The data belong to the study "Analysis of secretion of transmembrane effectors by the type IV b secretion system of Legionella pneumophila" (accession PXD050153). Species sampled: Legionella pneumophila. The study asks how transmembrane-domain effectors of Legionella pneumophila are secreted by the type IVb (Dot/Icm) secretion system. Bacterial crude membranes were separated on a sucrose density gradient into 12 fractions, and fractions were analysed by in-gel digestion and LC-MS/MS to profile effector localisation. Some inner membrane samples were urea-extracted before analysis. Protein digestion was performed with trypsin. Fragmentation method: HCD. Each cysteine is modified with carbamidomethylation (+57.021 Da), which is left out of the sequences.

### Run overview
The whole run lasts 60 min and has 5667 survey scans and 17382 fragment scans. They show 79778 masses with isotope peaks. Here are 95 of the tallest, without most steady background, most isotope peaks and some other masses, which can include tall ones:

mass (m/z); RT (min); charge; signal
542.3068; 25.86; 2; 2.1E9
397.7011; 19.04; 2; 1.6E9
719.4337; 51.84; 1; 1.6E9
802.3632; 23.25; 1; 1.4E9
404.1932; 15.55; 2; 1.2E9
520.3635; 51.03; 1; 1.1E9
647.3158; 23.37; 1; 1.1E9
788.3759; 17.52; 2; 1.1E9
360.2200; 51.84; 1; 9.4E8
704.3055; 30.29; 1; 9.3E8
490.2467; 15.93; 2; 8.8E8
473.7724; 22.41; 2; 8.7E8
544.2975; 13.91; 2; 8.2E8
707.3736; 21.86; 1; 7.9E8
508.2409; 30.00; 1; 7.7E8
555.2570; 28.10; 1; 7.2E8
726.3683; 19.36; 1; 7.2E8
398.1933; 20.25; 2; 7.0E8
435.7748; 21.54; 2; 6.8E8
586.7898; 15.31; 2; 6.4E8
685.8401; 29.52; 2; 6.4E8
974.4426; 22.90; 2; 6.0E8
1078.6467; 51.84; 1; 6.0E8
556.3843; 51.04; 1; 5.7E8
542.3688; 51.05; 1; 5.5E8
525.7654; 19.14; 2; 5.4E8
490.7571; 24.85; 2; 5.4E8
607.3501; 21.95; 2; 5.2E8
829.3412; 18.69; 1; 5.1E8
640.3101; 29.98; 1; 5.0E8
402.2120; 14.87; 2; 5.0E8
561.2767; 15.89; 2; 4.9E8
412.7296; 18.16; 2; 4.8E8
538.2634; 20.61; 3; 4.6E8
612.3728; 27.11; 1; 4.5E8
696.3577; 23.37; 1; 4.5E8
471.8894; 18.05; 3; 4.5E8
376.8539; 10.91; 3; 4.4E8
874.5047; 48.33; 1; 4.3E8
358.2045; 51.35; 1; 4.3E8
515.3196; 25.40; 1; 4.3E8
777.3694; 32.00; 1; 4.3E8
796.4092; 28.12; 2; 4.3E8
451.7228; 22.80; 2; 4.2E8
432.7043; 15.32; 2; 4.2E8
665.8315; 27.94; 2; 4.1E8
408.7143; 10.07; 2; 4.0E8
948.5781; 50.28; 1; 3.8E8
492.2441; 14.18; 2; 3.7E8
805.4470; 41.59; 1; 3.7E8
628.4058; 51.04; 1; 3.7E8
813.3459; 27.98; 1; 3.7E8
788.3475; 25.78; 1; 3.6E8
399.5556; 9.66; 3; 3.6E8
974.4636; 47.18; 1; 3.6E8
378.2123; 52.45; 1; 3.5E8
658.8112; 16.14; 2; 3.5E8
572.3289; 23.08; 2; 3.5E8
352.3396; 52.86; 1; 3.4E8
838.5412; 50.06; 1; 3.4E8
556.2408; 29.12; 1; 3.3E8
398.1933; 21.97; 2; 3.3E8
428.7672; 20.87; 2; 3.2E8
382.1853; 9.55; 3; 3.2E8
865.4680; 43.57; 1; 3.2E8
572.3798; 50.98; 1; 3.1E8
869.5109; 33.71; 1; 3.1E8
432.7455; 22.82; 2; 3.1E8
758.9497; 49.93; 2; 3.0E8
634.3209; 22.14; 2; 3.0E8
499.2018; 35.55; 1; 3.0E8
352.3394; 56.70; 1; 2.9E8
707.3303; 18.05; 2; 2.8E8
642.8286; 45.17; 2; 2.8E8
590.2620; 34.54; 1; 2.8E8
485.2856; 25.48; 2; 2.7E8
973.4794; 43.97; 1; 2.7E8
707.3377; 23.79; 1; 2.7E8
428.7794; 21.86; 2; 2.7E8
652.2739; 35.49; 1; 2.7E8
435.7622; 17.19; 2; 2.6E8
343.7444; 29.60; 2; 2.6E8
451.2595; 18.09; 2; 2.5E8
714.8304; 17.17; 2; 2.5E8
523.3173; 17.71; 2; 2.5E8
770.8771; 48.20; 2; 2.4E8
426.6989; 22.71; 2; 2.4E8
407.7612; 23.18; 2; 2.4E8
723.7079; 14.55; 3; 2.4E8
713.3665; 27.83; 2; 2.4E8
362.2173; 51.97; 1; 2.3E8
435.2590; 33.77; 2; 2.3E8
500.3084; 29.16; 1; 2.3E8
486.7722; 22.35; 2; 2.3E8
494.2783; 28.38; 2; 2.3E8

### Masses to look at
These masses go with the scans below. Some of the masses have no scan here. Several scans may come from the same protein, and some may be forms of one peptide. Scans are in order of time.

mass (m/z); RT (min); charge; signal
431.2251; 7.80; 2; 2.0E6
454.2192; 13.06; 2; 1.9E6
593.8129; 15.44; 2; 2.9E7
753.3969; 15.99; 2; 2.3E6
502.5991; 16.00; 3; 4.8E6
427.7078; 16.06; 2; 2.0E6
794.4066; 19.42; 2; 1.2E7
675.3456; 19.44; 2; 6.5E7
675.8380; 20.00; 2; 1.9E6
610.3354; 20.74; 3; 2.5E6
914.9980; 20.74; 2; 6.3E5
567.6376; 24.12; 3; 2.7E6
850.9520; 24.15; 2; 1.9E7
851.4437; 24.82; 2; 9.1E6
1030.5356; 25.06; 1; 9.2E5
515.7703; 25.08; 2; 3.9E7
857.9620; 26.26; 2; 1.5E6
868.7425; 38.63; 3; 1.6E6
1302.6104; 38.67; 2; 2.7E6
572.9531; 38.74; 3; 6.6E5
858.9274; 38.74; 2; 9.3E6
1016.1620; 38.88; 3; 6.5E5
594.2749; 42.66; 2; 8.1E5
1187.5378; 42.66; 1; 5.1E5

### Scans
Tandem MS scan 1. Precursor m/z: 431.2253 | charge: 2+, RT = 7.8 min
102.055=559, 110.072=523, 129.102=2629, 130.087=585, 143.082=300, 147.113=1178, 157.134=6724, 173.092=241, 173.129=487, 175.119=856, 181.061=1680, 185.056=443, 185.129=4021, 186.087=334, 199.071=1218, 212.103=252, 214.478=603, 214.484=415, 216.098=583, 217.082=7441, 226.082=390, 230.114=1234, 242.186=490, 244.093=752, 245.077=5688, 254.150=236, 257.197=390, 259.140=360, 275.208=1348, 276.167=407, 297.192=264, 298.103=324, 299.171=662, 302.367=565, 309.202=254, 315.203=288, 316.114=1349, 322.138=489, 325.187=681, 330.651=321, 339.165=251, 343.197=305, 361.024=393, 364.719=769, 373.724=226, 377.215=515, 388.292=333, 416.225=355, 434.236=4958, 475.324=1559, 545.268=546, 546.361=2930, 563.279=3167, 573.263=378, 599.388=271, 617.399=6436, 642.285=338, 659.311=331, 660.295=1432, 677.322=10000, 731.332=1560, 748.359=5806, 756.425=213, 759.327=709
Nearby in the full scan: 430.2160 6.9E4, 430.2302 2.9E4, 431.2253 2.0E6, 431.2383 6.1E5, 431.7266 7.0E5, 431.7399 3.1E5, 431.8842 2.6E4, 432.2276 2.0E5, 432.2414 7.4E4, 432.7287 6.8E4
Putative IDs:
1. LANEGTTR [99%]
Source protein: Putative auto-transporter adhesin head GIN domain-containing protein (JBJ86_04065, A0AAN5PFL7)
Fragment annotation: E immonium at 102.055, a2 at 157.134, y1 at 175.119, b2 at 185.129, int(AN) at 186.087, int(NE-CO) at 216.098, int(NE-H2O) at 226.082, int(NE) at 244.093, y2-NH3 at 259.140, y2 at 276.167, b3 at 299.171, y6-NH3^2+ at 330.651, y6^2+ at 339.165, y3 at 377.215, y4-H2O at 416.225, y4 at 434.236, y5-H2O at 545.268, y5 at 563.279, y6-H2O at 659.311, y6-NH3 at 660.295, y6 at 677.322, y7-NH3 at 731.332, y7 at 748.359

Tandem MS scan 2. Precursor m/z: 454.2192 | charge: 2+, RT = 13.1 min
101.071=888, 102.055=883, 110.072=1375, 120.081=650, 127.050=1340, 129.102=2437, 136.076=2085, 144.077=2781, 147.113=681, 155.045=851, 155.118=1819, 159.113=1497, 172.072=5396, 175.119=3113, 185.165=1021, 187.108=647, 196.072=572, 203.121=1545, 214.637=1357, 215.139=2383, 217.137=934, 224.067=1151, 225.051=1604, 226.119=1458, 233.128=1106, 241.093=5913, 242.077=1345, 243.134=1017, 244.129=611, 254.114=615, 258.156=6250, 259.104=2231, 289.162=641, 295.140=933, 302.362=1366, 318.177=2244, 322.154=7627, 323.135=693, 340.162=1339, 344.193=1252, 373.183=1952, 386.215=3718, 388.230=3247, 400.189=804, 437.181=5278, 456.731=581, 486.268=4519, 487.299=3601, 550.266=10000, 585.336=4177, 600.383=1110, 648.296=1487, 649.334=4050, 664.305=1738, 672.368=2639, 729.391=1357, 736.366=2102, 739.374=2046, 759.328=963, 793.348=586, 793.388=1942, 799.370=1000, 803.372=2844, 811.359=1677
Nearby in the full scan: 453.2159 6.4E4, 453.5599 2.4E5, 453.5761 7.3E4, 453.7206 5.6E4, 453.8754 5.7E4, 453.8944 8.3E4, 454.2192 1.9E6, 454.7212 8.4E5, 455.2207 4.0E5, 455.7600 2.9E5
Putative IDs:
1. NGSVLDM[+15.9949]R [99%]
Source protein: Putative auto-transporter adhesin head GIN domain-containing protein (JBJ86_04065, A0AAN5PFL7)
Fragment annotation: a2 at 144.077, b2-NH3 at 155.045, b2 at 172.072, y1 at 175.119, int(GSV-H2O) at 226.119, b3-H2O at 241.093, b3-NH3 at 242.077, int(GSV) at 244.129, y2-CH4SO at 258.156, b3 at 259.104, y2 at 322.154, b4-H2O at 340.162, y3-CH4SO at 373.183, y3 at 437.181, y4-CH4SO at 486.268, y4 at 550.266, y5-CH4SO at 585.336, y5 at 649.334, y6-CH4SO at 672.368, y7-CH4SO at 729.391, y6 at 736.366, y7 at 793.388

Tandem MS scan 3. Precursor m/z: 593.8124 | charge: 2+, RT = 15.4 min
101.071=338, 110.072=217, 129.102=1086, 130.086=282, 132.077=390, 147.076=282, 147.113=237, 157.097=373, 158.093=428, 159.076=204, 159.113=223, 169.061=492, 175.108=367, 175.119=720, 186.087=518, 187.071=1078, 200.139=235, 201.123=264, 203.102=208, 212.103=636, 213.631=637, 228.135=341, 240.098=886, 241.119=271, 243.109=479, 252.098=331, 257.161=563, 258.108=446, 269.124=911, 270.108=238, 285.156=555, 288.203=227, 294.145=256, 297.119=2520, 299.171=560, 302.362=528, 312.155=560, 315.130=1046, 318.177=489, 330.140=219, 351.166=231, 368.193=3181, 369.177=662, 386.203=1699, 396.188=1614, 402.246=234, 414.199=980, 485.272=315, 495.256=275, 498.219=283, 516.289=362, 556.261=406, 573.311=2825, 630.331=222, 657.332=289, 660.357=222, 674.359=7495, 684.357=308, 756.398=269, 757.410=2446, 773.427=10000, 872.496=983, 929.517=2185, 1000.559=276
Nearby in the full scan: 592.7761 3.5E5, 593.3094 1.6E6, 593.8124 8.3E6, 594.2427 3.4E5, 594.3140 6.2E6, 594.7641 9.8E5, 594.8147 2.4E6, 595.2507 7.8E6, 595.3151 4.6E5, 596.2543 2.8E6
Putative IDs:
1. EGAGVVTGNNLR [50%]
2. EGAGVVTGNNIR [50%]
These differ only by I and L, which have the same mass.
Source protein: Putative auto-transporter adhesin head GIN domain-containing protein (JBJ86_04065, A0AAN5PFL7)
Fragment annotation (best match): int(GV-CO) at 129.102, int(GV) at 157.097, y1-NH3 at 158.093, a2 at 159.076, b2-H2O at 169.061, y1 at 175.119, int(GAG) at 186.087, b2 at 187.071, int(NL-CO) at 200.139, int(VT) at 201.123, int(NL) at 228.135, b3-H2O at 240.098, b3 at 258.108, int(GAGV) at 285.156, y2 at 288.203, b4-H2O at 297.119, b4 at 315.130, a5 at 386.203, b5-H2O at 396.188, y3 at 402.246, b5 at 414.199, b6-H2O at 495.256, y4 at 516.289, y5 at 573.311, y6-NH3 at 657.332, y6 at 674.359, y7-NH3 at 756.398, y7 at 773.427, y8 at 872.496, y9 at 929.517, y10 at 1000.559

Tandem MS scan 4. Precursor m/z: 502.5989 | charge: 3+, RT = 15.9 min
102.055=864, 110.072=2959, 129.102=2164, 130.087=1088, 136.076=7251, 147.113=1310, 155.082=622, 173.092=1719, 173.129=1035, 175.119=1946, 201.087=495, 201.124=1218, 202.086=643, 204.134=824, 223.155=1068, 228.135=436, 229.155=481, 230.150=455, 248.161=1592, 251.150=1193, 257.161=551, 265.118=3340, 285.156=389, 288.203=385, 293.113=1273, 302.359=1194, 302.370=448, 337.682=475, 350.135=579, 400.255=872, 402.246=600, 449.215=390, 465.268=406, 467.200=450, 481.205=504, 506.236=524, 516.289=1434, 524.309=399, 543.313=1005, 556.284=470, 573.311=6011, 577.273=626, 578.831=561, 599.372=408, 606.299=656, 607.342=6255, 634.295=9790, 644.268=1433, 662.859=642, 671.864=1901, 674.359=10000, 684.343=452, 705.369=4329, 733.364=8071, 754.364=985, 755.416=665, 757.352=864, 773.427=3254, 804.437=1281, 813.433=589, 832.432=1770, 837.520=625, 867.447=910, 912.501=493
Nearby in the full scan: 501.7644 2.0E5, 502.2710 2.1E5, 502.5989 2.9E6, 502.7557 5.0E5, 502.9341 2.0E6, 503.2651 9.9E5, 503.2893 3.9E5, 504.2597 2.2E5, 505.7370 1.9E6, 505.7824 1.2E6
Putative IDs:
1. RYEGAGVVTGNNLR [50%]
2. RYEGAGVVTGNNIR [50%]
These differ only by I and L, which have the same mass.
Source protein: Putative auto-transporter adhesin head GIN domain-containing protein (JBJ86_04065, A0AAN5PFL7)
Fragment annotation (best match): E immonium at 102.055, Y immonium at 136.076, int(VT-CO) at 173.129, y1 at 175.119, int(VT) at 201.124, int(NL) at 228.135, int(YE-CO) at 265.118, int(GAGV) at 285.156, y2 at 288.203, int(YE) at 293.113, y6^2+ at 337.682, int(YEG) at 350.135, y3 at 402.246, b3 at 449.215, b4 at 506.236, y4 at 516.289, y5-NH3 at 556.284, y5 at 573.311, b5 at 577.273, a6 at 606.299, b6 at 634.295, y6 at 674.359, a7 at 705.369, b7 at 733.364, y7-H2O at 755.416, y7 at 773.427, a8 at 804.437, b8 at 832.432

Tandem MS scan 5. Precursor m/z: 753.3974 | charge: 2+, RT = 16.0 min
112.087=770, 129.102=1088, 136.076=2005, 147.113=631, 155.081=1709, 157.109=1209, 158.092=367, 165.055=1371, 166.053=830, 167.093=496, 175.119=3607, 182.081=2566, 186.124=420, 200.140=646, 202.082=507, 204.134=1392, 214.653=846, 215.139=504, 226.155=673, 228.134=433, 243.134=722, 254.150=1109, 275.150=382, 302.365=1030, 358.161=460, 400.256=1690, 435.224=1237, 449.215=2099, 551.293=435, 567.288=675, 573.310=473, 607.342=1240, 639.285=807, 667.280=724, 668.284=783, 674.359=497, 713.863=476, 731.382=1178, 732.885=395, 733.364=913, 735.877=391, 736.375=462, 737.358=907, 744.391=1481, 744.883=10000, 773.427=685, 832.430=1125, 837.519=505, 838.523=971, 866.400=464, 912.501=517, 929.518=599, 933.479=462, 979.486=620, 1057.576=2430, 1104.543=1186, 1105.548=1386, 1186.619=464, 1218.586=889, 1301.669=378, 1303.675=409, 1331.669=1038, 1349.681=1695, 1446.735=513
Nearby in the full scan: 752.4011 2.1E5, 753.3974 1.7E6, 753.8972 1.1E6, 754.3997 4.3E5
Putative IDs:
1. RYEGAGVVTGNNLR [50%]
2. RYEGAGVVTGNNIR [50%]
These differ only by I and L, which have the same mass.
Source protein: Putative auto-transporter adhesin head GIN domain-containing protein (JBJ86_04065, A0AAN5PFL7)
Fragment annotation (best match): R-NH3 immonium at 112.087, Y immonium at 136.076, y1-H2O at 157.109, y1-NH3 at 158.092, y1 at 175.119, int(NL-CO) at 200.140, int(NL) at 228.134, b3 at 449.215, y5 at 573.310, y6 at 674.359, b7 at 733.364, parent-H2O^2+ at 744.391, parent-NH3^2+ at 744.883, y7 at 773.427, b8 at 832.430, y9 at 929.518, b9 at 933.479, y11 at 1057.576, b11 at 1104.543, b11 iso1 at 1105.548, y12 at 1186.619, b12 at 1218.586, a13 at 1303.675, b13 at 1331.669, y13 at 1349.681

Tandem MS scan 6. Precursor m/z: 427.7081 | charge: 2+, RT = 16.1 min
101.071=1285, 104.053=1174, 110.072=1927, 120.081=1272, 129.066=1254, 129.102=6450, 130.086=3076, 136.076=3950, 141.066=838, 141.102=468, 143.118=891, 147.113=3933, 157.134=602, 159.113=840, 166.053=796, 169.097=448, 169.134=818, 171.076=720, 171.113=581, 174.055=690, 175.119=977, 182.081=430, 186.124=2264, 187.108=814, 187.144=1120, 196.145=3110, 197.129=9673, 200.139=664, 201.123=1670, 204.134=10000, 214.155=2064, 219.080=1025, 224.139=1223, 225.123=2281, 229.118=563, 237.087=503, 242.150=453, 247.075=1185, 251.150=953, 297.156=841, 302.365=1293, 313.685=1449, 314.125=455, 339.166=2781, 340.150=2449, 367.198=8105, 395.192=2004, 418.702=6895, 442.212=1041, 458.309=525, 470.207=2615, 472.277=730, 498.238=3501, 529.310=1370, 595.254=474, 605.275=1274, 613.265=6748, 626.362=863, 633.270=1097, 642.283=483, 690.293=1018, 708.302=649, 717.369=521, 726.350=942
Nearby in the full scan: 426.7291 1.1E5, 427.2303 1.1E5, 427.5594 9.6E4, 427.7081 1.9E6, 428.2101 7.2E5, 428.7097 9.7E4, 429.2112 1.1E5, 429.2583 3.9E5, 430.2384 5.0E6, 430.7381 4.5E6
Putative IDs:
1. QLDMYGK [99%]
Source protein: Putative auto-transporter adhesin head GIN domain-containing protein (JBJ86_04065, A0AAN5PFL7)
Fragment annotation: a1 at 101.071, M immonium at 104.053, y1-H2O at 129.102, y1-NH3 at 130.086, Y immonium at 136.076, y1 at 147.113, y2-H2O at 186.124, y2-NH3 at 187.108, int(LD-CO) at 201.123, y2 at 204.134, a2 at 214.155, int(DM-CO) at 219.080, b2-H2O at 224.139, b2-NH3 at 225.123, int(LD) at 229.118, b2 at 242.150, int(DM) at 247.075, b3-H2O at 339.166, b3-NH3 at 340.150, y3 at 367.198, parent-H2O^2+ at 418.702, b4-H2O at 470.207, y4 at 498.238, y5-H2O at 595.254, y5 at 613.265, b5-H2O at 633.270, b6-H2O at 690.293, b6 at 708.302, y6 at 726.350

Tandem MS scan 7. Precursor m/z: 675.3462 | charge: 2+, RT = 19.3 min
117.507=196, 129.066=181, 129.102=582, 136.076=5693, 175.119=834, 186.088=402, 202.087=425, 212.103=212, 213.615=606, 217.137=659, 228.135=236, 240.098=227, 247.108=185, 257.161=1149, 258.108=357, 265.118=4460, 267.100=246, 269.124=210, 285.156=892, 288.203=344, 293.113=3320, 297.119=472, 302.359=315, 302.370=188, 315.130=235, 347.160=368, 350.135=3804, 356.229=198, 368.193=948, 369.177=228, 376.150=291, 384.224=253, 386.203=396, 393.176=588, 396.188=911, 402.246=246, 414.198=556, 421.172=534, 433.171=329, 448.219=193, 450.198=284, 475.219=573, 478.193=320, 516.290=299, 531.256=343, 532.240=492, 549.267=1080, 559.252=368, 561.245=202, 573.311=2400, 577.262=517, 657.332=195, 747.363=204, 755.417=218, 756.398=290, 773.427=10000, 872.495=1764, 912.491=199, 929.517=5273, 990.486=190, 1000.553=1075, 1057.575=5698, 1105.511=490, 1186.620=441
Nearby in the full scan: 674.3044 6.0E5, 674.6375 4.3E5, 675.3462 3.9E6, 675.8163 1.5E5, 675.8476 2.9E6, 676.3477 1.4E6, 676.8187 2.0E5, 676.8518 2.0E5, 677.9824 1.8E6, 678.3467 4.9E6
Putative IDs:
1. YEGAGVVTGNNLR [65%]
2. YEGAGVVTGNNIR [35%]
These differ only by I and L, which have the same mass.
Source protein: Putative auto-transporter adhesin head GIN domain-containing protein (JBJ86_04065, A0AAN5PFL7)
Fragment annotation (best match): int(GA) at 129.066, Y immonium at 136.076, y1 at 175.119, int(GAG) at 186.088, int(NL) at 228.135, int(EGA-H2O) at 240.098, int(EGA) at 258.108, a2 at 265.118, int(GAGV) at 285.156, y2 at 288.203, b2 at 293.113, int(EGAG) at 315.130, b3 at 350.135, a4 at 393.176, y3 at 402.246, b4 at 421.172, a5 at 450.198, b5 at 478.193, y4 at 516.290, a6 at 549.267, b6-H2O at 559.252, y5 at 573.311, b6 at 577.262, y6-NH3 at 657.332, y7-H2O at 755.417, y7-NH3 at 756.398, y7 at 773.427, y8 at 872.495, y9-NH3 at 912.491, y9 at 929.517, y10 at 1000.553, y11 at 1057.575, y12 at 1186.620

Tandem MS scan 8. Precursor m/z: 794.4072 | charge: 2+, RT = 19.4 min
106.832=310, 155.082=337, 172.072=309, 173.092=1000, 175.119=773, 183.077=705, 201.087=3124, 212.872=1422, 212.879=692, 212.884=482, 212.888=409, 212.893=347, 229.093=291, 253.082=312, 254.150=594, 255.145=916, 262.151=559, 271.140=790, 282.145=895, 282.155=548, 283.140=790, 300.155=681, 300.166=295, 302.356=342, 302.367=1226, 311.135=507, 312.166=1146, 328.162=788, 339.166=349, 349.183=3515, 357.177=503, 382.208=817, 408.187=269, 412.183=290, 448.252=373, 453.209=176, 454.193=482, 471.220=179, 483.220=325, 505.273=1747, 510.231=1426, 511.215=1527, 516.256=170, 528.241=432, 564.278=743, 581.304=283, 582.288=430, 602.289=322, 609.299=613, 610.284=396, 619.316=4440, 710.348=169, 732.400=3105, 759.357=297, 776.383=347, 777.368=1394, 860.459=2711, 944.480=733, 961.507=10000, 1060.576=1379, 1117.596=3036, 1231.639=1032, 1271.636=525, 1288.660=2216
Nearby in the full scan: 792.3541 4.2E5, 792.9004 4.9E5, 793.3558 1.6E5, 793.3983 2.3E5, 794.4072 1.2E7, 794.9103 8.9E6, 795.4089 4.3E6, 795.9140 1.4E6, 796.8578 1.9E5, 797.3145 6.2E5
Putative IDs:
1. EAVGNGVTQINGVSSR [99%]
Source protein: Putative auto-transporter adhesin head GIN domain-containing protein (JBJ86_04065, A0AAN5PFL7)
Fragment annotation: int(GN) at 172.072, a2 at 173.092, y1 at 175.119, b2-H2O at 183.077, b2 at 201.087, int(GNG) at 229.093, y2 at 262.151, int(VGN) at 271.140, b3-H2O at 282.145, b3 at 300.155, int(VGNG) at 328.162, b4-H2O at 339.166, y3 at 349.183, b4 at 357.177, y4 at 448.252, b5-H2O at 453.209, b5-NH3 at 454.193, b5 at 471.220, y5 at 505.273, b6-H2O at 510.231, b6-NH3 at 511.215, b6 at 528.241, y6-NH3 at 602.289, b7-H2O at 609.299, b7-NH3 at 610.284, y6 at 619.316, b8-H2O at 710.348, y7 at 732.400, y8 at 860.459, y9-NH3 at 944.480, y9 at 961.507, y10 at 1060.576, y11 at 1117.596, y12 at 1231.639, y13-NH3 at 1271.636, y13 at 1288.660

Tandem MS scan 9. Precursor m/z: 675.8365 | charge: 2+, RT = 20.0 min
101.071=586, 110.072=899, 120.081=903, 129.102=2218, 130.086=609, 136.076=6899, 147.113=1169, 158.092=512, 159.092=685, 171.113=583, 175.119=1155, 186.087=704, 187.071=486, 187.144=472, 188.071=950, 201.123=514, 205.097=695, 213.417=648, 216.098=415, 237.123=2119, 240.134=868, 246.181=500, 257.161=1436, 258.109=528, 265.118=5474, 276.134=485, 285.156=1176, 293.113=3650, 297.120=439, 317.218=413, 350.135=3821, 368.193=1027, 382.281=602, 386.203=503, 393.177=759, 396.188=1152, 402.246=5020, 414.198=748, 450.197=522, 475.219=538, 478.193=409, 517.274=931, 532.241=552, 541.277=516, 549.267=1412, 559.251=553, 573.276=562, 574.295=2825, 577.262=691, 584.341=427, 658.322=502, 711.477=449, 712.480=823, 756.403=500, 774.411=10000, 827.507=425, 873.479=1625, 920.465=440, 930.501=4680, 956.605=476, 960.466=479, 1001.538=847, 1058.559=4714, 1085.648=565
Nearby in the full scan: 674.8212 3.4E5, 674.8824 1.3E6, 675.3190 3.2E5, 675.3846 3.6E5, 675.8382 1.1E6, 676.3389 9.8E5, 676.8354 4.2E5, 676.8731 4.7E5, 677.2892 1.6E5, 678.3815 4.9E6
Putative IDs:
1. YEGAGVVTGN[+0.9840]NLR [50%]
2. YEGAGVVTGN[+0.9840]NIR [50%]
These differ only by I and L, which have the same mass.
Source protein: Putative auto-transporter adhesin head GIN domain-containing protein (JBJ86_04065, A0AAN5PFL7)
Fragment annotation (best match): Y immonium at 136.076, y1-NH3 at 158.092, y1 at 175.119, int(GAG) at 186.087, int(EG) at 187.071, int(VT) at 201.123, int(EGA) at 258.109, a2 at 265.118, int(GAGV) at 285.156, b2 at 293.113, b3 at 350.135, y3 at 402.246, a5 at 450.197, b5 at 478.193, y4 at 517.274, a6 at 549.267, b6-H2O at 559.251, y5 at 574.295, b6 at 577.262, b7-H2O at 658.322, y7-H2O at 756.403, y7 at 774.411, y8 at 873.479, y9 at 930.501, y10 at 1001.538, y11 at 1058.559

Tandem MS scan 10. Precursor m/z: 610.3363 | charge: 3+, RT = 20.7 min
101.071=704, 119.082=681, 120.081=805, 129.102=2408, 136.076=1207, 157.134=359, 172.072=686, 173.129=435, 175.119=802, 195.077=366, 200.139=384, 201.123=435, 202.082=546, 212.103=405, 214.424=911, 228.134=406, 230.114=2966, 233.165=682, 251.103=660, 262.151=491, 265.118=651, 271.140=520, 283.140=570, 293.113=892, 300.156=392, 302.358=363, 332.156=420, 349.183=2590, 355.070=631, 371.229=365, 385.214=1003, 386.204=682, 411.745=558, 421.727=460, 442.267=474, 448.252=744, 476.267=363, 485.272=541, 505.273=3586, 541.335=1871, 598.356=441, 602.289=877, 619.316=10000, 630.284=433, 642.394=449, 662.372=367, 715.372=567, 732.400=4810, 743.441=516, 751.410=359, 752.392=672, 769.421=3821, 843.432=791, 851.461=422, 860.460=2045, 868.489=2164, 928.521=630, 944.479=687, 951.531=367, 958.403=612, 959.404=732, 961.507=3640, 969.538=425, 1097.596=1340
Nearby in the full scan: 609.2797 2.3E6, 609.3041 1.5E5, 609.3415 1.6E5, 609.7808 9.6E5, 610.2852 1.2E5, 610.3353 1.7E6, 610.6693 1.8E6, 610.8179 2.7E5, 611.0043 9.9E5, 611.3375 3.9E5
Compared with scan 8, the neutral mass is about 241.19 Da heavier. The peaks in common include that scan's y2, y3, y4, y5, y6, y7, y8 and y9. Shifted by that mass: that scan's b2 to 442.267 (b4 here), b3 to 541.335 (b5 here), b4 to 598.356 (b6 here), b6 to 769.421 (b8 here).
Putative IDs:
1. KLEAVGNGVTQINGVSSR [99%]
Source protein: Putative auto-transporter adhesin head GIN domain-containing protein (JBJ86_04065, A0AAN5PFL7)
Fragment annotation: Q immonium at 101.071, int(GN) at 172.072, int(VT-CO) at 173.129, y1 at 175.119, int(IN-CO) at 200.139, int(VT) at 201.123, int(TQ-H2O) at 212.103, int(IN) at 228.134, int(TQ) at 230.114, y2 at 262.151, int(VGN) at 271.140, int(EAV) at 300.156, y3-NH3 at 332.156, y3 at 349.183, b3 at 371.229, b8^2+ at 385.214, int(GVTQ) at 386.204, y8-H2O^2+ at 421.727, b4 at 442.267, y4 at 448.252, b10-H2O^2+ at 476.267, b10^2+ at 485.272, y5 at 505.273, b5 at 541.335, b6 at 598.356, y6-NH3 at 602.289, y6 at 619.316, y7-NH3 at 715.372, y7 at 732.400, b8-H2O at 751.410, b8-NH3 at 752.392, b8 at 769.421, y8-NH3 at 843.432, b9-NH3 at 851.461, y8 at 860.460, b9 at 868.489, y9-NH3 at 944.479, b10-H2O at 951.531, y9 at 961.507, b10 at 969.538, b11 at 1097.596

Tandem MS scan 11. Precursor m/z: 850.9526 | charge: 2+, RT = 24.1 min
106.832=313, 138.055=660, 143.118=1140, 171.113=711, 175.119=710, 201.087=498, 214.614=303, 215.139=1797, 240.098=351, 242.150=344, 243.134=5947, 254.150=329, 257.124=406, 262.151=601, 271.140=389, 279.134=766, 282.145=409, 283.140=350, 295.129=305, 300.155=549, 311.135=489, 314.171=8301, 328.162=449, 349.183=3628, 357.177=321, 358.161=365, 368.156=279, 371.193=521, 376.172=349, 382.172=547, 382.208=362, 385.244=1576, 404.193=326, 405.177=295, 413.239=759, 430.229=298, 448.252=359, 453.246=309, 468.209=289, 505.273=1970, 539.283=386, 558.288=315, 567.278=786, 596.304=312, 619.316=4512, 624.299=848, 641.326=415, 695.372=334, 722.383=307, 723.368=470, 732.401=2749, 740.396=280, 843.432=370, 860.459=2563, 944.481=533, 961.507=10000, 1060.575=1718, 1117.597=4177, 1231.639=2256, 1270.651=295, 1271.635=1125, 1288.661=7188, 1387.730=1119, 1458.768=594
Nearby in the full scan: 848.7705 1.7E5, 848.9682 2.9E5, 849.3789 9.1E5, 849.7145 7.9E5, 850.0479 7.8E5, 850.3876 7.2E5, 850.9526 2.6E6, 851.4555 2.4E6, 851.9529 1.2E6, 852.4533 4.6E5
Relative to scan 8, this peptide measures about 113.09 Da heavier. Shared peaks include scan 8's y6, y7, y8, y9, y10, y11, y12 and y13. Shifted by that mass: scan 8's b2 to 314.171 (b3 here), b3 to 413.239 (b4 here), b6 to 641.326 (b7 here).
Putative IDs:
1. LEAVGNGVTQINGVSSR [99%]
Source protein: Putative auto-transporter adhesin head GIN domain-containing protein (JBJ86_04065, A0AAN5PFL7)
Fragment annotation: int(AV-CO) at 143.118, int(AV) at 171.113, y1 at 175.119, int(EA) at 201.087, a2 at 215.139, int(QI) at 242.150, b2 at 243.134, y2 at 262.151, int(VGN) at 271.140, int(EAV-H2O) at 282.145, int(EAV) at 300.155, b3 at 314.171, int(VGNG) at 328.162, y3 at 349.183, int(EAVG) at 357.177, a4 at 385.244, b4 at 413.239, y4 at 448.252, y5 at 505.273, b6-NH3 at 567.278, y6 at 619.316, b7-NH3 at 624.299, b7 at 641.326, b8-H2O at 722.383, b8-NH3 at 723.368, y7 at 732.401, b8 at 740.396, y8-NH3 at 843.432, y8 at 860.459, y9-NH3 at 944.481, y9 at 961.507, y10 at 1060.575, y11 at 1117.597, y12 at 1231.639, y13-H2O at 1270.651, y13-NH3 at 1271.635, y13 at 1288.661, y14 at 1387.730, y15 at 1458.768

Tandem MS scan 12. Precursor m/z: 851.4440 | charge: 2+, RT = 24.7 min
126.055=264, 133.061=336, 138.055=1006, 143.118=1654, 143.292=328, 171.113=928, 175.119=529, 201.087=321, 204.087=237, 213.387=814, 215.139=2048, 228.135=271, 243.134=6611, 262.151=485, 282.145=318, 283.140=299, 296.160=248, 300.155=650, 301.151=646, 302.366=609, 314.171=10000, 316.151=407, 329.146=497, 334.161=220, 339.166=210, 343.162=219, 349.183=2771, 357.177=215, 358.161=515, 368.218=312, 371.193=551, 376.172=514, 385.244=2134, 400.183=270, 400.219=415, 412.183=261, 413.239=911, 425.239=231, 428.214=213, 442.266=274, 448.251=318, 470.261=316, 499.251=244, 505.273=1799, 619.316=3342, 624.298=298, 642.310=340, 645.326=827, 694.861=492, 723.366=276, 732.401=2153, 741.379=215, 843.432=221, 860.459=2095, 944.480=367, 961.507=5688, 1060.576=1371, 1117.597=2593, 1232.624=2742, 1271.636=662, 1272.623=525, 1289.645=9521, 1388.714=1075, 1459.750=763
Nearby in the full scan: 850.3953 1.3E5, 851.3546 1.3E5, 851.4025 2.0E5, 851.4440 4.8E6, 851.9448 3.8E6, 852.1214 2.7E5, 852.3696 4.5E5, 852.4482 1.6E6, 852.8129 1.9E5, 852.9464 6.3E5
Relative to scan 11, the neutral mass is about 0.98 Da heavier. The peaks in common include scan 11's y4, y5, y6, y7, y8, y9, y10 and y11. Moved by the same mass: that scan's b7 to 642.310, b8 to 741.379, y12 to 1232.624, y13 to 1289.645, y14 to 1388.714.
Putative IDs:
1. LEAVGN[+0.9840]GVTQINGVSSR [99%]
Source protein: Putative auto-transporter adhesin head GIN domain-containing protein (JBJ86_04065, A0AAN5PFL7)
Fragment annotation: int(AV-CO) at 143.118, int(AV) at 171.113, y1 at 175.119, int(EA) at 201.087, a2 at 215.139, int(IN) at 228.135, b2 at 243.134, y2 at 262.151, int(EAV-H2O) at 282.145, b3-H2O at 296.160, int(EAV) at 300.155, b3 at 314.171, int(VGN[+0.9840]G) at 329.146, int(AVGN[+0.9840]) at 343.162, y3 at 349.183, int(EAVG) at 357.177, a4 at 385.244, b4 at 413.239, a5 at 442.266, y4 at 448.251, b5 at 470.261, y5 at 505.273, y6 at 619.316, b7-H2O at 624.298, b7 at 642.310, y13^2+ at 645.326, y14^2+ at 694.861, b8-H2O at 723.366, y7 at 732.401, b8 at 741.379, y8-NH3 at 843.432, y8 at 860.459, y9-NH3 at 944.480, y9 at 961.507, y10 at 1060.576, y11 at 1117.597, y12 at 1232.624, y13-H2O at 1271.636, y13-NH3 at 1272.623, y13 at 1289.645, y14 at 1388.714, y15 at 1459.750

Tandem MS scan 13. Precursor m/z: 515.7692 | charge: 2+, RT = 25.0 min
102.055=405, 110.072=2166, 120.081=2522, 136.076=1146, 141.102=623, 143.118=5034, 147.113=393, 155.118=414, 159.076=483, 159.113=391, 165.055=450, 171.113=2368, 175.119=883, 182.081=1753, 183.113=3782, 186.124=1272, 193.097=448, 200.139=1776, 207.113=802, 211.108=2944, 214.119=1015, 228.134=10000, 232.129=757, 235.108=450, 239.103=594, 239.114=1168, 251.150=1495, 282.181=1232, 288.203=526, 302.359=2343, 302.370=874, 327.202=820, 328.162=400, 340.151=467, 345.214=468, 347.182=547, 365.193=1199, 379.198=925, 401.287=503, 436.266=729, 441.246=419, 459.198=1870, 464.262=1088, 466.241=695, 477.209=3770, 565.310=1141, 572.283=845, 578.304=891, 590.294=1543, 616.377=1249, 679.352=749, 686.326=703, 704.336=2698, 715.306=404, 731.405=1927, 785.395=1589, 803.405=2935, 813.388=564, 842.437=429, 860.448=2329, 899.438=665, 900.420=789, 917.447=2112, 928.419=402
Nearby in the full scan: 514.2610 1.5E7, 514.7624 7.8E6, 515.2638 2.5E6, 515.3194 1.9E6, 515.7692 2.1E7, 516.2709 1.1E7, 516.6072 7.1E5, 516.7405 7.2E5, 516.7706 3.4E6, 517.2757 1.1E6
Putative IDs:
1. LNVNLHTGY [99%]
Source protein: Putative auto-transporter adhesin head GIN domain-containing protein (JBJ86_04065, A0AAN5PFL7)
Fragment annotation: H immonium at 110.072, Y immonium at 136.076, int(TG) at 159.076, y1 at 182.081, int(NV-CO) at 186.124, a2 at 200.139, b2-NH3 at 211.108, int(NV) at 214.119, b2 at 228.134, y2 at 239.103, int(HT) at 239.114, int(LH) at 251.150, b3 at 327.202, int(NVN) at 328.162, y3 at 340.151, int(NLH) at 365.193, b4 at 441.246, y4-H2O at 459.198, int(VNLH) at 464.262, int(NLHT) at 466.241, y4 at 477.209, y5-H2O at 572.283, y5 at 590.294, y6-H2O at 686.326, y6 at 704.336, y7-H2O at 785.395, y7 at 803.405, y8-H2O at 899.438, y8-NH3 at 900.420, y8 at 917.447

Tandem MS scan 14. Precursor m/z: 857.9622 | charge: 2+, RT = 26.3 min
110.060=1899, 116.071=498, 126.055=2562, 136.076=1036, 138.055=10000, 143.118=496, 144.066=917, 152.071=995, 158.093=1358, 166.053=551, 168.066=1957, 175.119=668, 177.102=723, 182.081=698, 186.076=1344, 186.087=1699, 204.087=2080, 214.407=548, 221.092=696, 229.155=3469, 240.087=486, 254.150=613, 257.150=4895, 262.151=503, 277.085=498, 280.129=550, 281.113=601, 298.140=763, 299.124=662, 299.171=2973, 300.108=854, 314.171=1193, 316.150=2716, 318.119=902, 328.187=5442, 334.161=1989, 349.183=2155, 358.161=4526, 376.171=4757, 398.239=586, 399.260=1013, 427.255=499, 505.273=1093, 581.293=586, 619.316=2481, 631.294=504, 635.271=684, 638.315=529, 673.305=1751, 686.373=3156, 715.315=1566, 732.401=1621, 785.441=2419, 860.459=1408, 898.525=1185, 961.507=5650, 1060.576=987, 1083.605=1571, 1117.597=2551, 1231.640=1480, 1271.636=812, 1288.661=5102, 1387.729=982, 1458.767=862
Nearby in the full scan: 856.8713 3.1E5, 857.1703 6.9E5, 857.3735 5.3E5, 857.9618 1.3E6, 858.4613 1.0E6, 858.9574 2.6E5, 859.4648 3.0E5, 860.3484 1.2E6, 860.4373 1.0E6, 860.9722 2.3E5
Compared with scan 11, the neutral mass is about 14.02 Da heavier. The peaks in common include that scan's y8, y9, y10, y11, y12, y13, y14 and y15. Moved by the same mass: that scan's b2 to 257.150, b3 to 328.187, b4 to 427.255.
Putative IDs:
1. LE[+14.0157]AVGNGVTQINGVSSR [90%]
Source protein: Putative auto-transporter adhesin head GIN domain-containing protein (JBJ86_04065, A0AAN5PFL7)
Fragment annotation: y1-NH3 at 158.093, y1 at 175.119, a2 at 229.155, b2 at 257.150, y2 at 262.151, int(E[+14.0157]AV) at 314.171, b3 at 328.187, y3 at 349.183, a4 at 399.260, b4 at 427.255, y5 at 505.273, b6-NH3 at 581.293, y6 at 619.316, b7-NH3 at 638.315, y7 at 732.401, y8 at 860.459, y9 at 961.507, y10 at 1060.576, y11 at 1117.597, y12 at 1231.640, y13-NH3 at 1271.636, y13 at 1288.661, y14 at 1387.729, y15 at 1458.767

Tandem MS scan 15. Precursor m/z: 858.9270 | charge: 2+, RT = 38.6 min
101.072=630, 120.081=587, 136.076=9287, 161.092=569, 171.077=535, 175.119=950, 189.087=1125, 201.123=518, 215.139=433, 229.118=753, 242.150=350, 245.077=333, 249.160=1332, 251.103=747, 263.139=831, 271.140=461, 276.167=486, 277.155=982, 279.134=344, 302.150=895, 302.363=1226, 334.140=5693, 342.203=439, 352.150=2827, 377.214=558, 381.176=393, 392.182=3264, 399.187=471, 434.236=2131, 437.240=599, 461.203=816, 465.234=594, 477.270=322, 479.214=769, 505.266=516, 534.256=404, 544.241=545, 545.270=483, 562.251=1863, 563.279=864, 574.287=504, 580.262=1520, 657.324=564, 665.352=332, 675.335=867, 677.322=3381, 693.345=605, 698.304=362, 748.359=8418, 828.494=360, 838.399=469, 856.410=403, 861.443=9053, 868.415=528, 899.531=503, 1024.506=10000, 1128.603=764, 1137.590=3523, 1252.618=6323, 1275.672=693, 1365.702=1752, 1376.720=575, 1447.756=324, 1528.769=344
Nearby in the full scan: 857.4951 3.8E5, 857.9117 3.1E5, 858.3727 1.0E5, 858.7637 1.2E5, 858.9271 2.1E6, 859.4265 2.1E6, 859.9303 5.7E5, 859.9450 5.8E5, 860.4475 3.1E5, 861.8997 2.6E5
Compared with scan 1, this peptide measures about 855.40 Da heavier. Recurring here: that scan's y1, y2, y3, y4, y5, y6 and y7.
Putative IDs:
1. TSYLDLYLANEGTTR [99%]
Source protein: Putative auto-transporter adhesin head GIN domain-containing protein (JBJ86_04065, A0AAN5PFL7)
Fragment annotation: Y immonium at 136.076, a2 at 161.092, b2-H2O at 171.077, y1 at 175.119, b2 at 189.087, int(LD-CO) at 201.123, int(LD) at 229.118, int(YL-CO) at 249.160, int(SY) at 251.103, y2 at 276.167, int(YL) at 277.155, b3-H2O at 334.140, int(LDL) at 342.203, b3 at 352.150, y3 at 377.214, int(YLD) at 392.182, y4 at 434.236, a4 at 437.240, b4 at 465.234, int(SYLD) at 479.214, int(YLDL) at 505.266, y5-H2O at 545.270, b5-H2O at 562.251, y5 at 563.279, b5 at 580.262, a6 at 665.352, b6-H2O at 675.335, y6 at 677.322, b6 at 693.345, y7 at 748.359, b7-H2O at 838.399, b7 at 856.410, y8 at 861.443, y9 at 1024.506, y10 at 1137.590, y11 at 1252.618, y12 at 1365.702, y13 at 1528.769

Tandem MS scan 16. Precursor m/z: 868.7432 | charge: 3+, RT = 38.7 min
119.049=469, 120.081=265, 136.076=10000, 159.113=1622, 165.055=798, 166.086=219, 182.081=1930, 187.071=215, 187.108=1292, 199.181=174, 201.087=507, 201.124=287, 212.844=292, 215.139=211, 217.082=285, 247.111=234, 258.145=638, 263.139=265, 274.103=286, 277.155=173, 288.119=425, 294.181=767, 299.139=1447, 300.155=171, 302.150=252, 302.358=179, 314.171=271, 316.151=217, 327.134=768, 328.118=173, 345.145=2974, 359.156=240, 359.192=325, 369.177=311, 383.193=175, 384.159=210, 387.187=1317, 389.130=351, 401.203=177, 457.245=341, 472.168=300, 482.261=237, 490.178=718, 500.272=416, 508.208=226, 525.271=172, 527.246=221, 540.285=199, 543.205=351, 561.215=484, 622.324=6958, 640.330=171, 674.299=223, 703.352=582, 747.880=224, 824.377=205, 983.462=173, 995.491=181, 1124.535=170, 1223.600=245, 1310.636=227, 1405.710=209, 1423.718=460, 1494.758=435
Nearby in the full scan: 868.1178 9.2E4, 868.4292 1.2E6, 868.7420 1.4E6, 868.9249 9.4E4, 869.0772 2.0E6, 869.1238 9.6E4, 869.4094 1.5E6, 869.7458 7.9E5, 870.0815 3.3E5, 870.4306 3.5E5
Putative IDs:
1. SVAEISAVNHQSSLATDASDIYYY [90%]
Source protein: Putative auto-transporter adhesin head GIN domain-containing protein (JBJ86_04065, A0AAN5PFL7)
Fragment annotation: Y immonium at 136.076, a2 at 159.113, y1 at 182.081, int(DA) at 187.071, b2 at 187.108, int(AE) at 201.087, int(IS) at 201.124, int(TD) at 217.082, b3 at 258.145, int(DAS) at 274.103, int(IY) at 277.155, int(ATD) at 288.119, int(VAE) at 300.155, int(AEI) at 314.171, int(SDI) at 316.151, y2-H2O at 327.134, y2 at 345.145, int(ATDA) at 359.156, a4 at 359.192, b4-H2O at 369.177, b4 at 387.187, int(DASD) at 389.130, int(AEIS) at 401.203, b5-H2O at 482.261, b5 at 500.272, y3 at 508.208, b7-H2O at 640.330, b14-H2O^2+ at 703.352, b15^2+ at 747.880, b20-H2O^2+ at 983.462, b12 at 1223.600, b13 at 1310.636, b14-H2O at 1405.710, b14 at 1423.718, b15 at 1494.758

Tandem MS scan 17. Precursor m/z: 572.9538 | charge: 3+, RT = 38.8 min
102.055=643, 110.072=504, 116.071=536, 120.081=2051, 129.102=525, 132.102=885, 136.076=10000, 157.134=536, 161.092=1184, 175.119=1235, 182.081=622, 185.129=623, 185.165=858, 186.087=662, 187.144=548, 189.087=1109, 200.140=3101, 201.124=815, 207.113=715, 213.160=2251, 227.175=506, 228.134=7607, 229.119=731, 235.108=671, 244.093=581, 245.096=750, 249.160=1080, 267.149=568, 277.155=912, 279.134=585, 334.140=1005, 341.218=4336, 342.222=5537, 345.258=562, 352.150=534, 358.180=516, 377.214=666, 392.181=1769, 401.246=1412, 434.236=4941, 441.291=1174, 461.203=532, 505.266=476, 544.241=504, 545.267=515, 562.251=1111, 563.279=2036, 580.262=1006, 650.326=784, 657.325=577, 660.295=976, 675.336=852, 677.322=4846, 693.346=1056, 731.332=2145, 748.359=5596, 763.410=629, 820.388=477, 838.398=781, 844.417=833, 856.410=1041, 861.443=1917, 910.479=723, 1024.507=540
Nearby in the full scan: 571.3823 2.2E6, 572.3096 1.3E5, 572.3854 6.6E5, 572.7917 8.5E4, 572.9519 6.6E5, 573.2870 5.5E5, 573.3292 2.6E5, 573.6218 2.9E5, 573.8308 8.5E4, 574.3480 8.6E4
The same neutral mass as scan 15, at another charge and at about the same time. The peaks in common include scan 15's y1, y3, y4, y5, y6, y7, y8 and y9.
Putative IDs:
1. TSYLDLYLANEGTTR [99%]
Source protein: Putative auto-transporter adhesin head GIN domain-containing protein (JBJ86_04065, A0AAN5PFL7)
Fragment annotation: E immonium at 102.055, Y immonium at 136.076, int(LA-CO) at 157.134, a2 at 161.092, y1 at 175.119, int(LA) at 185.129, int(AN) at 186.087, b2 at 189.087, int(LD-CO) at 201.124, int(LD) at 229.119, int(NE) at 244.093, int(YL-CO) at 249.160, int(YL) at 277.155, b3-H2O at 334.140, b3 at 352.150, y3 at 377.214, int(YLD) at 392.181, y4 at 434.236, int(YLDL) at 505.266, y5-H2O at 545.267, b5-H2O at 562.251, y5 at 563.279, b5 at 580.262, y6-NH3 at 660.295, b6-H2O at 675.336, y6 at 677.322, b6 at 693.346, y7-NH3 at 731.332, y7 at 748.359, b7-H2O at 838.398, y8-NH3 at 844.417, b7 at 856.410, y8 at 861.443, y9 at 1024.507

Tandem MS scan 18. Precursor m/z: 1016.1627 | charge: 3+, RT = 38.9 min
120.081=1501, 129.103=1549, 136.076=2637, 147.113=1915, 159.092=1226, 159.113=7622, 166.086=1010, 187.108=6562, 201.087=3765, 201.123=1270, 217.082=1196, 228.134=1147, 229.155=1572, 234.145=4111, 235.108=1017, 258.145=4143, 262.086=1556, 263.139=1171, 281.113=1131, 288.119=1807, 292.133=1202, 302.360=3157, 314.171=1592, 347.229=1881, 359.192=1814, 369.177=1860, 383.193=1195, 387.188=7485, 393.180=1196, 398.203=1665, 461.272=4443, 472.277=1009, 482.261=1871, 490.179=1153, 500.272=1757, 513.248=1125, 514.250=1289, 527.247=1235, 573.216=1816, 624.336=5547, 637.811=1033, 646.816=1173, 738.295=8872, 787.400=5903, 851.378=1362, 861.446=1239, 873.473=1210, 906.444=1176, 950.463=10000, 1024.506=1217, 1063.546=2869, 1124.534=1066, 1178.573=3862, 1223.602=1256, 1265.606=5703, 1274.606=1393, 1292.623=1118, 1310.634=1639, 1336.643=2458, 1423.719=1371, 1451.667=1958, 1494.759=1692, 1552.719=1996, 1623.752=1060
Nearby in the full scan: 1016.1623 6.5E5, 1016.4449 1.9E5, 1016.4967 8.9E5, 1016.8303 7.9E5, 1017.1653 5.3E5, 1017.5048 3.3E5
Relative to scan 16, this peptide measures about 442.26 Da heavier. The peaks in common include that scan's b2, b3, b4, b5, b12, b13, b14 and b15. Shifted by that mass: scan 16's y1 to 624.336 (y5 here), y2 to 787.400 (y6 here), y3 to 950.463 (y7 here).
Putative IDs:
1. SVAEISAVNHQSSLATDASDIYYYNLSK [99%]
Source protein: Putative auto-transporter adhesin head GIN domain-containing protein (JBJ86_04065, A0AAN5PFL7)
Fragment annotation: y1-H2O at 129.103, Y immonium at 136.076, y1 at 147.113, a2 at 159.113, b2 at 187.108, int(AE) at 201.087, int(IS) at 201.123, int(TD) at 217.082, int(NL) at 228.134, y2 at 234.145, b3 at 258.145, int(ATD) at 288.119, int(AEI) at 314.171, y3 at 347.229, a4 at 359.192, b4-H2O at 369.177, b4 at 387.188, y4 at 461.272, a5 at 472.277, b5-H2O at 482.261, b5 at 500.272, y5 at 624.336, b13-H2O^2+ at 646.816, y6 at 787.400, y7 at 950.463, y8 at 1063.546, y9 at 1178.573, b12 at 1223.602, y10 at 1265.606, b13-H2O at 1292.623, b13 at 1310.634, y11 at 1336.643, b14 at 1423.719, y12 at 1451.667, b15 at 1494.759, y13 at 1552.719, y14 at 1623.752

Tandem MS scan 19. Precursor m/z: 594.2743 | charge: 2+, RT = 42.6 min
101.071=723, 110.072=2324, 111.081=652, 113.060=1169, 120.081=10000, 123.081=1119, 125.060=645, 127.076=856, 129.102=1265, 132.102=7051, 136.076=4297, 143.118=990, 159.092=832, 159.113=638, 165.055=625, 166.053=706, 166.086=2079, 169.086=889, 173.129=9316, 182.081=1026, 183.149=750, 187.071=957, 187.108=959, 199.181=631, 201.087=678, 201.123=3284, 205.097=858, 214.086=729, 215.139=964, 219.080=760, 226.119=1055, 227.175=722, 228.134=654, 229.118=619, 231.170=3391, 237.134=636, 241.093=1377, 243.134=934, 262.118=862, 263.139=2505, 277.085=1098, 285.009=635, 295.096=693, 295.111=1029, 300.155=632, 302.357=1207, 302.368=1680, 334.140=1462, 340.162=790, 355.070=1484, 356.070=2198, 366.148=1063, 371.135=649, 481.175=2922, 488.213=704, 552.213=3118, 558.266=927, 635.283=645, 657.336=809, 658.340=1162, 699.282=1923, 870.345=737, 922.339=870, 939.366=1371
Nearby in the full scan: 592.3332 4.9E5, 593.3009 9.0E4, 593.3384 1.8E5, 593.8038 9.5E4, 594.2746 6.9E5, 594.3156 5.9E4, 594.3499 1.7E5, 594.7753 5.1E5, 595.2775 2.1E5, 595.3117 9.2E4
Putative IDs:
1. ADFM[+15.9949]AFNGSVL [99%]
Source protein: Putative auto-transporter adhesin head GIN domain-containing protein (JBJ86_04065, A0AAN5PFL7)
Fragment annotation: F immonium at 120.081, y1 at 132.102, b2 at 187.071, y2 at 231.170, b3 at 334.140, int(FM[+15.9949]A) at 366.148, b4 at 481.175, b5-CH4SO at 488.213, b5 at 552.213, b6-CH4SO at 635.283, b6 at 699.282, b8 at 870.345, b9-H2O at 939.366

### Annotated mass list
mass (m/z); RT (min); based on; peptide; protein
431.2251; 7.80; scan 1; LANEGTTR; Putative auto-transporter adhesin head GIN domain-containing protein (A0AAN5PFL7)
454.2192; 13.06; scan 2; NGSVLDM[+15.9949]R; Putative auto-transporter adhesin head GIN domain-containing protein (A0AAN5PFL7)
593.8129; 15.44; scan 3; EGAGVVTGNNLR (I or L uncertain); Putative auto-transporter adhesin head GIN domain-containing protein (A0AAN5PFL7)
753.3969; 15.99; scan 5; RYEGAGVVTGNNLR (I or L uncertain); Putative auto-transporter adhesin head GIN domain-containing protein (A0AAN5PFL7)
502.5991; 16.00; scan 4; RYEGAGVVTGNNLR (I or L uncertain); Putative auto-transporter adhesin head GIN domain-containing protein (A0AAN5PFL7)
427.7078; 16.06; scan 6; QLDMYGK; Putative auto-transporter adhesin head GIN domain-containing protein (A0AAN5PFL7)
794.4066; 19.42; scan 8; EAVGNGVTQINGVSSR; Putative auto-transporter adhesin head GIN domain-containing protein (A0AAN5PFL7)
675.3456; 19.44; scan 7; YEGAGVVTGNNLR (I or L uncertain); Putative auto-transporter adhesin head GIN domain-containing protein (A0AAN5PFL7)
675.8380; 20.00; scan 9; YEGAGVVTGN[+0.9840]NLR (I or L uncertain); Putative auto-transporter adhesin head GIN domain-containing protein (A0AAN5PFL7)
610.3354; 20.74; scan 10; KLEAVGNGVTQINGVSSR; Putative auto-transporter adhesin head GIN domain-containing protein (A0AAN5PFL7)
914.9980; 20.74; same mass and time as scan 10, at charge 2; KLEAVGNGVTQINGVSSR; Putative auto-transporter adhesin head GIN domain-containing protein (A0AAN5PFL7)
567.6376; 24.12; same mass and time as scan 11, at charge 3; LEAVGNGVTQINGVSSR; Putative auto-transporter adhesin head GIN domain-containing protein (A0AAN5PFL7)
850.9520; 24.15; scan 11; LEAVGNGVTQINGVSSR; Putative auto-transporter adhesin head GIN domain-containing protein (A0AAN5PFL7)
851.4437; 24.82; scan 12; LEAVGN[+0.9840]GVTQINGVSSR; Putative auto-transporter adhesin head GIN domain-containing protein (A0AAN5PFL7)
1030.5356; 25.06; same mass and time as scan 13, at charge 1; LNVNLHTGY; Putative auto-transporter adhesin head GIN domain-containing protein (A0AAN5PFL7)
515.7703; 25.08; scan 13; LNVNLHTGY; Putative auto-transporter adhesin head GIN domain-containing protein (A0AAN5PFL7)
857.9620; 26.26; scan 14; LE[+14.0157]AVGNGVTQINGVSSR; Putative auto-transporter adhesin head GIN domain-containing protein (A0AAN5PFL7)
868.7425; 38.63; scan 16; SVAEISAVNHQSSLATDASDIYYY; Putative auto-transporter adhesin head GIN domain-containing protein (A0AAN5PFL7)
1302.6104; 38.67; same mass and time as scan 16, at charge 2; SVAEISAVNHQSSLATDASDIYYY; Putative auto-transporter adhesin head GIN domain-containing protein (A0AAN5PFL7)
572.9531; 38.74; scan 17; TSYLDLYLANEGTTR; Putative auto-transporter adhesin head GIN domain-containing protein (A0AAN5PFL7)
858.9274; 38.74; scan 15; TSYLDLYLANEGTTR; Putative auto-transporter adhesin head GIN domain-containing protein (A0AAN5PFL7)
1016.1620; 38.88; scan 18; SVAEISAVNHQSSLATDASDIYYYNLSK; Putative auto-transporter adhesin head GIN domain-containing protein (A0AAN5PFL7)
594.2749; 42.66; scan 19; ADFM[+15.9949]AFNGSVL; Putative auto-transporter adhesin head GIN domain-containing protein (A0AAN5PFL7)
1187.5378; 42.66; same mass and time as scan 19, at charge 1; ADFM[+15.9949]AFNGSVL; Putative auto-transporter adhesin head GIN domain-containing protein (A0AAN5PFL7)

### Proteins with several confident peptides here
- Scans 1, 2, 3, 4, 5, 6, 7, 8, 9, 10, 11, 12, 13, 14, 15, 16, 17, 18 and 19: 14 peptides of Putative auto-transporter adhesin head GIN domain-containing protein (JBJ86_04065, A0AAN5PFL7). These scans cover residues 56-64, 117-145, 154-171, 193-199, 259-286 and 289-302 of its 320 residues.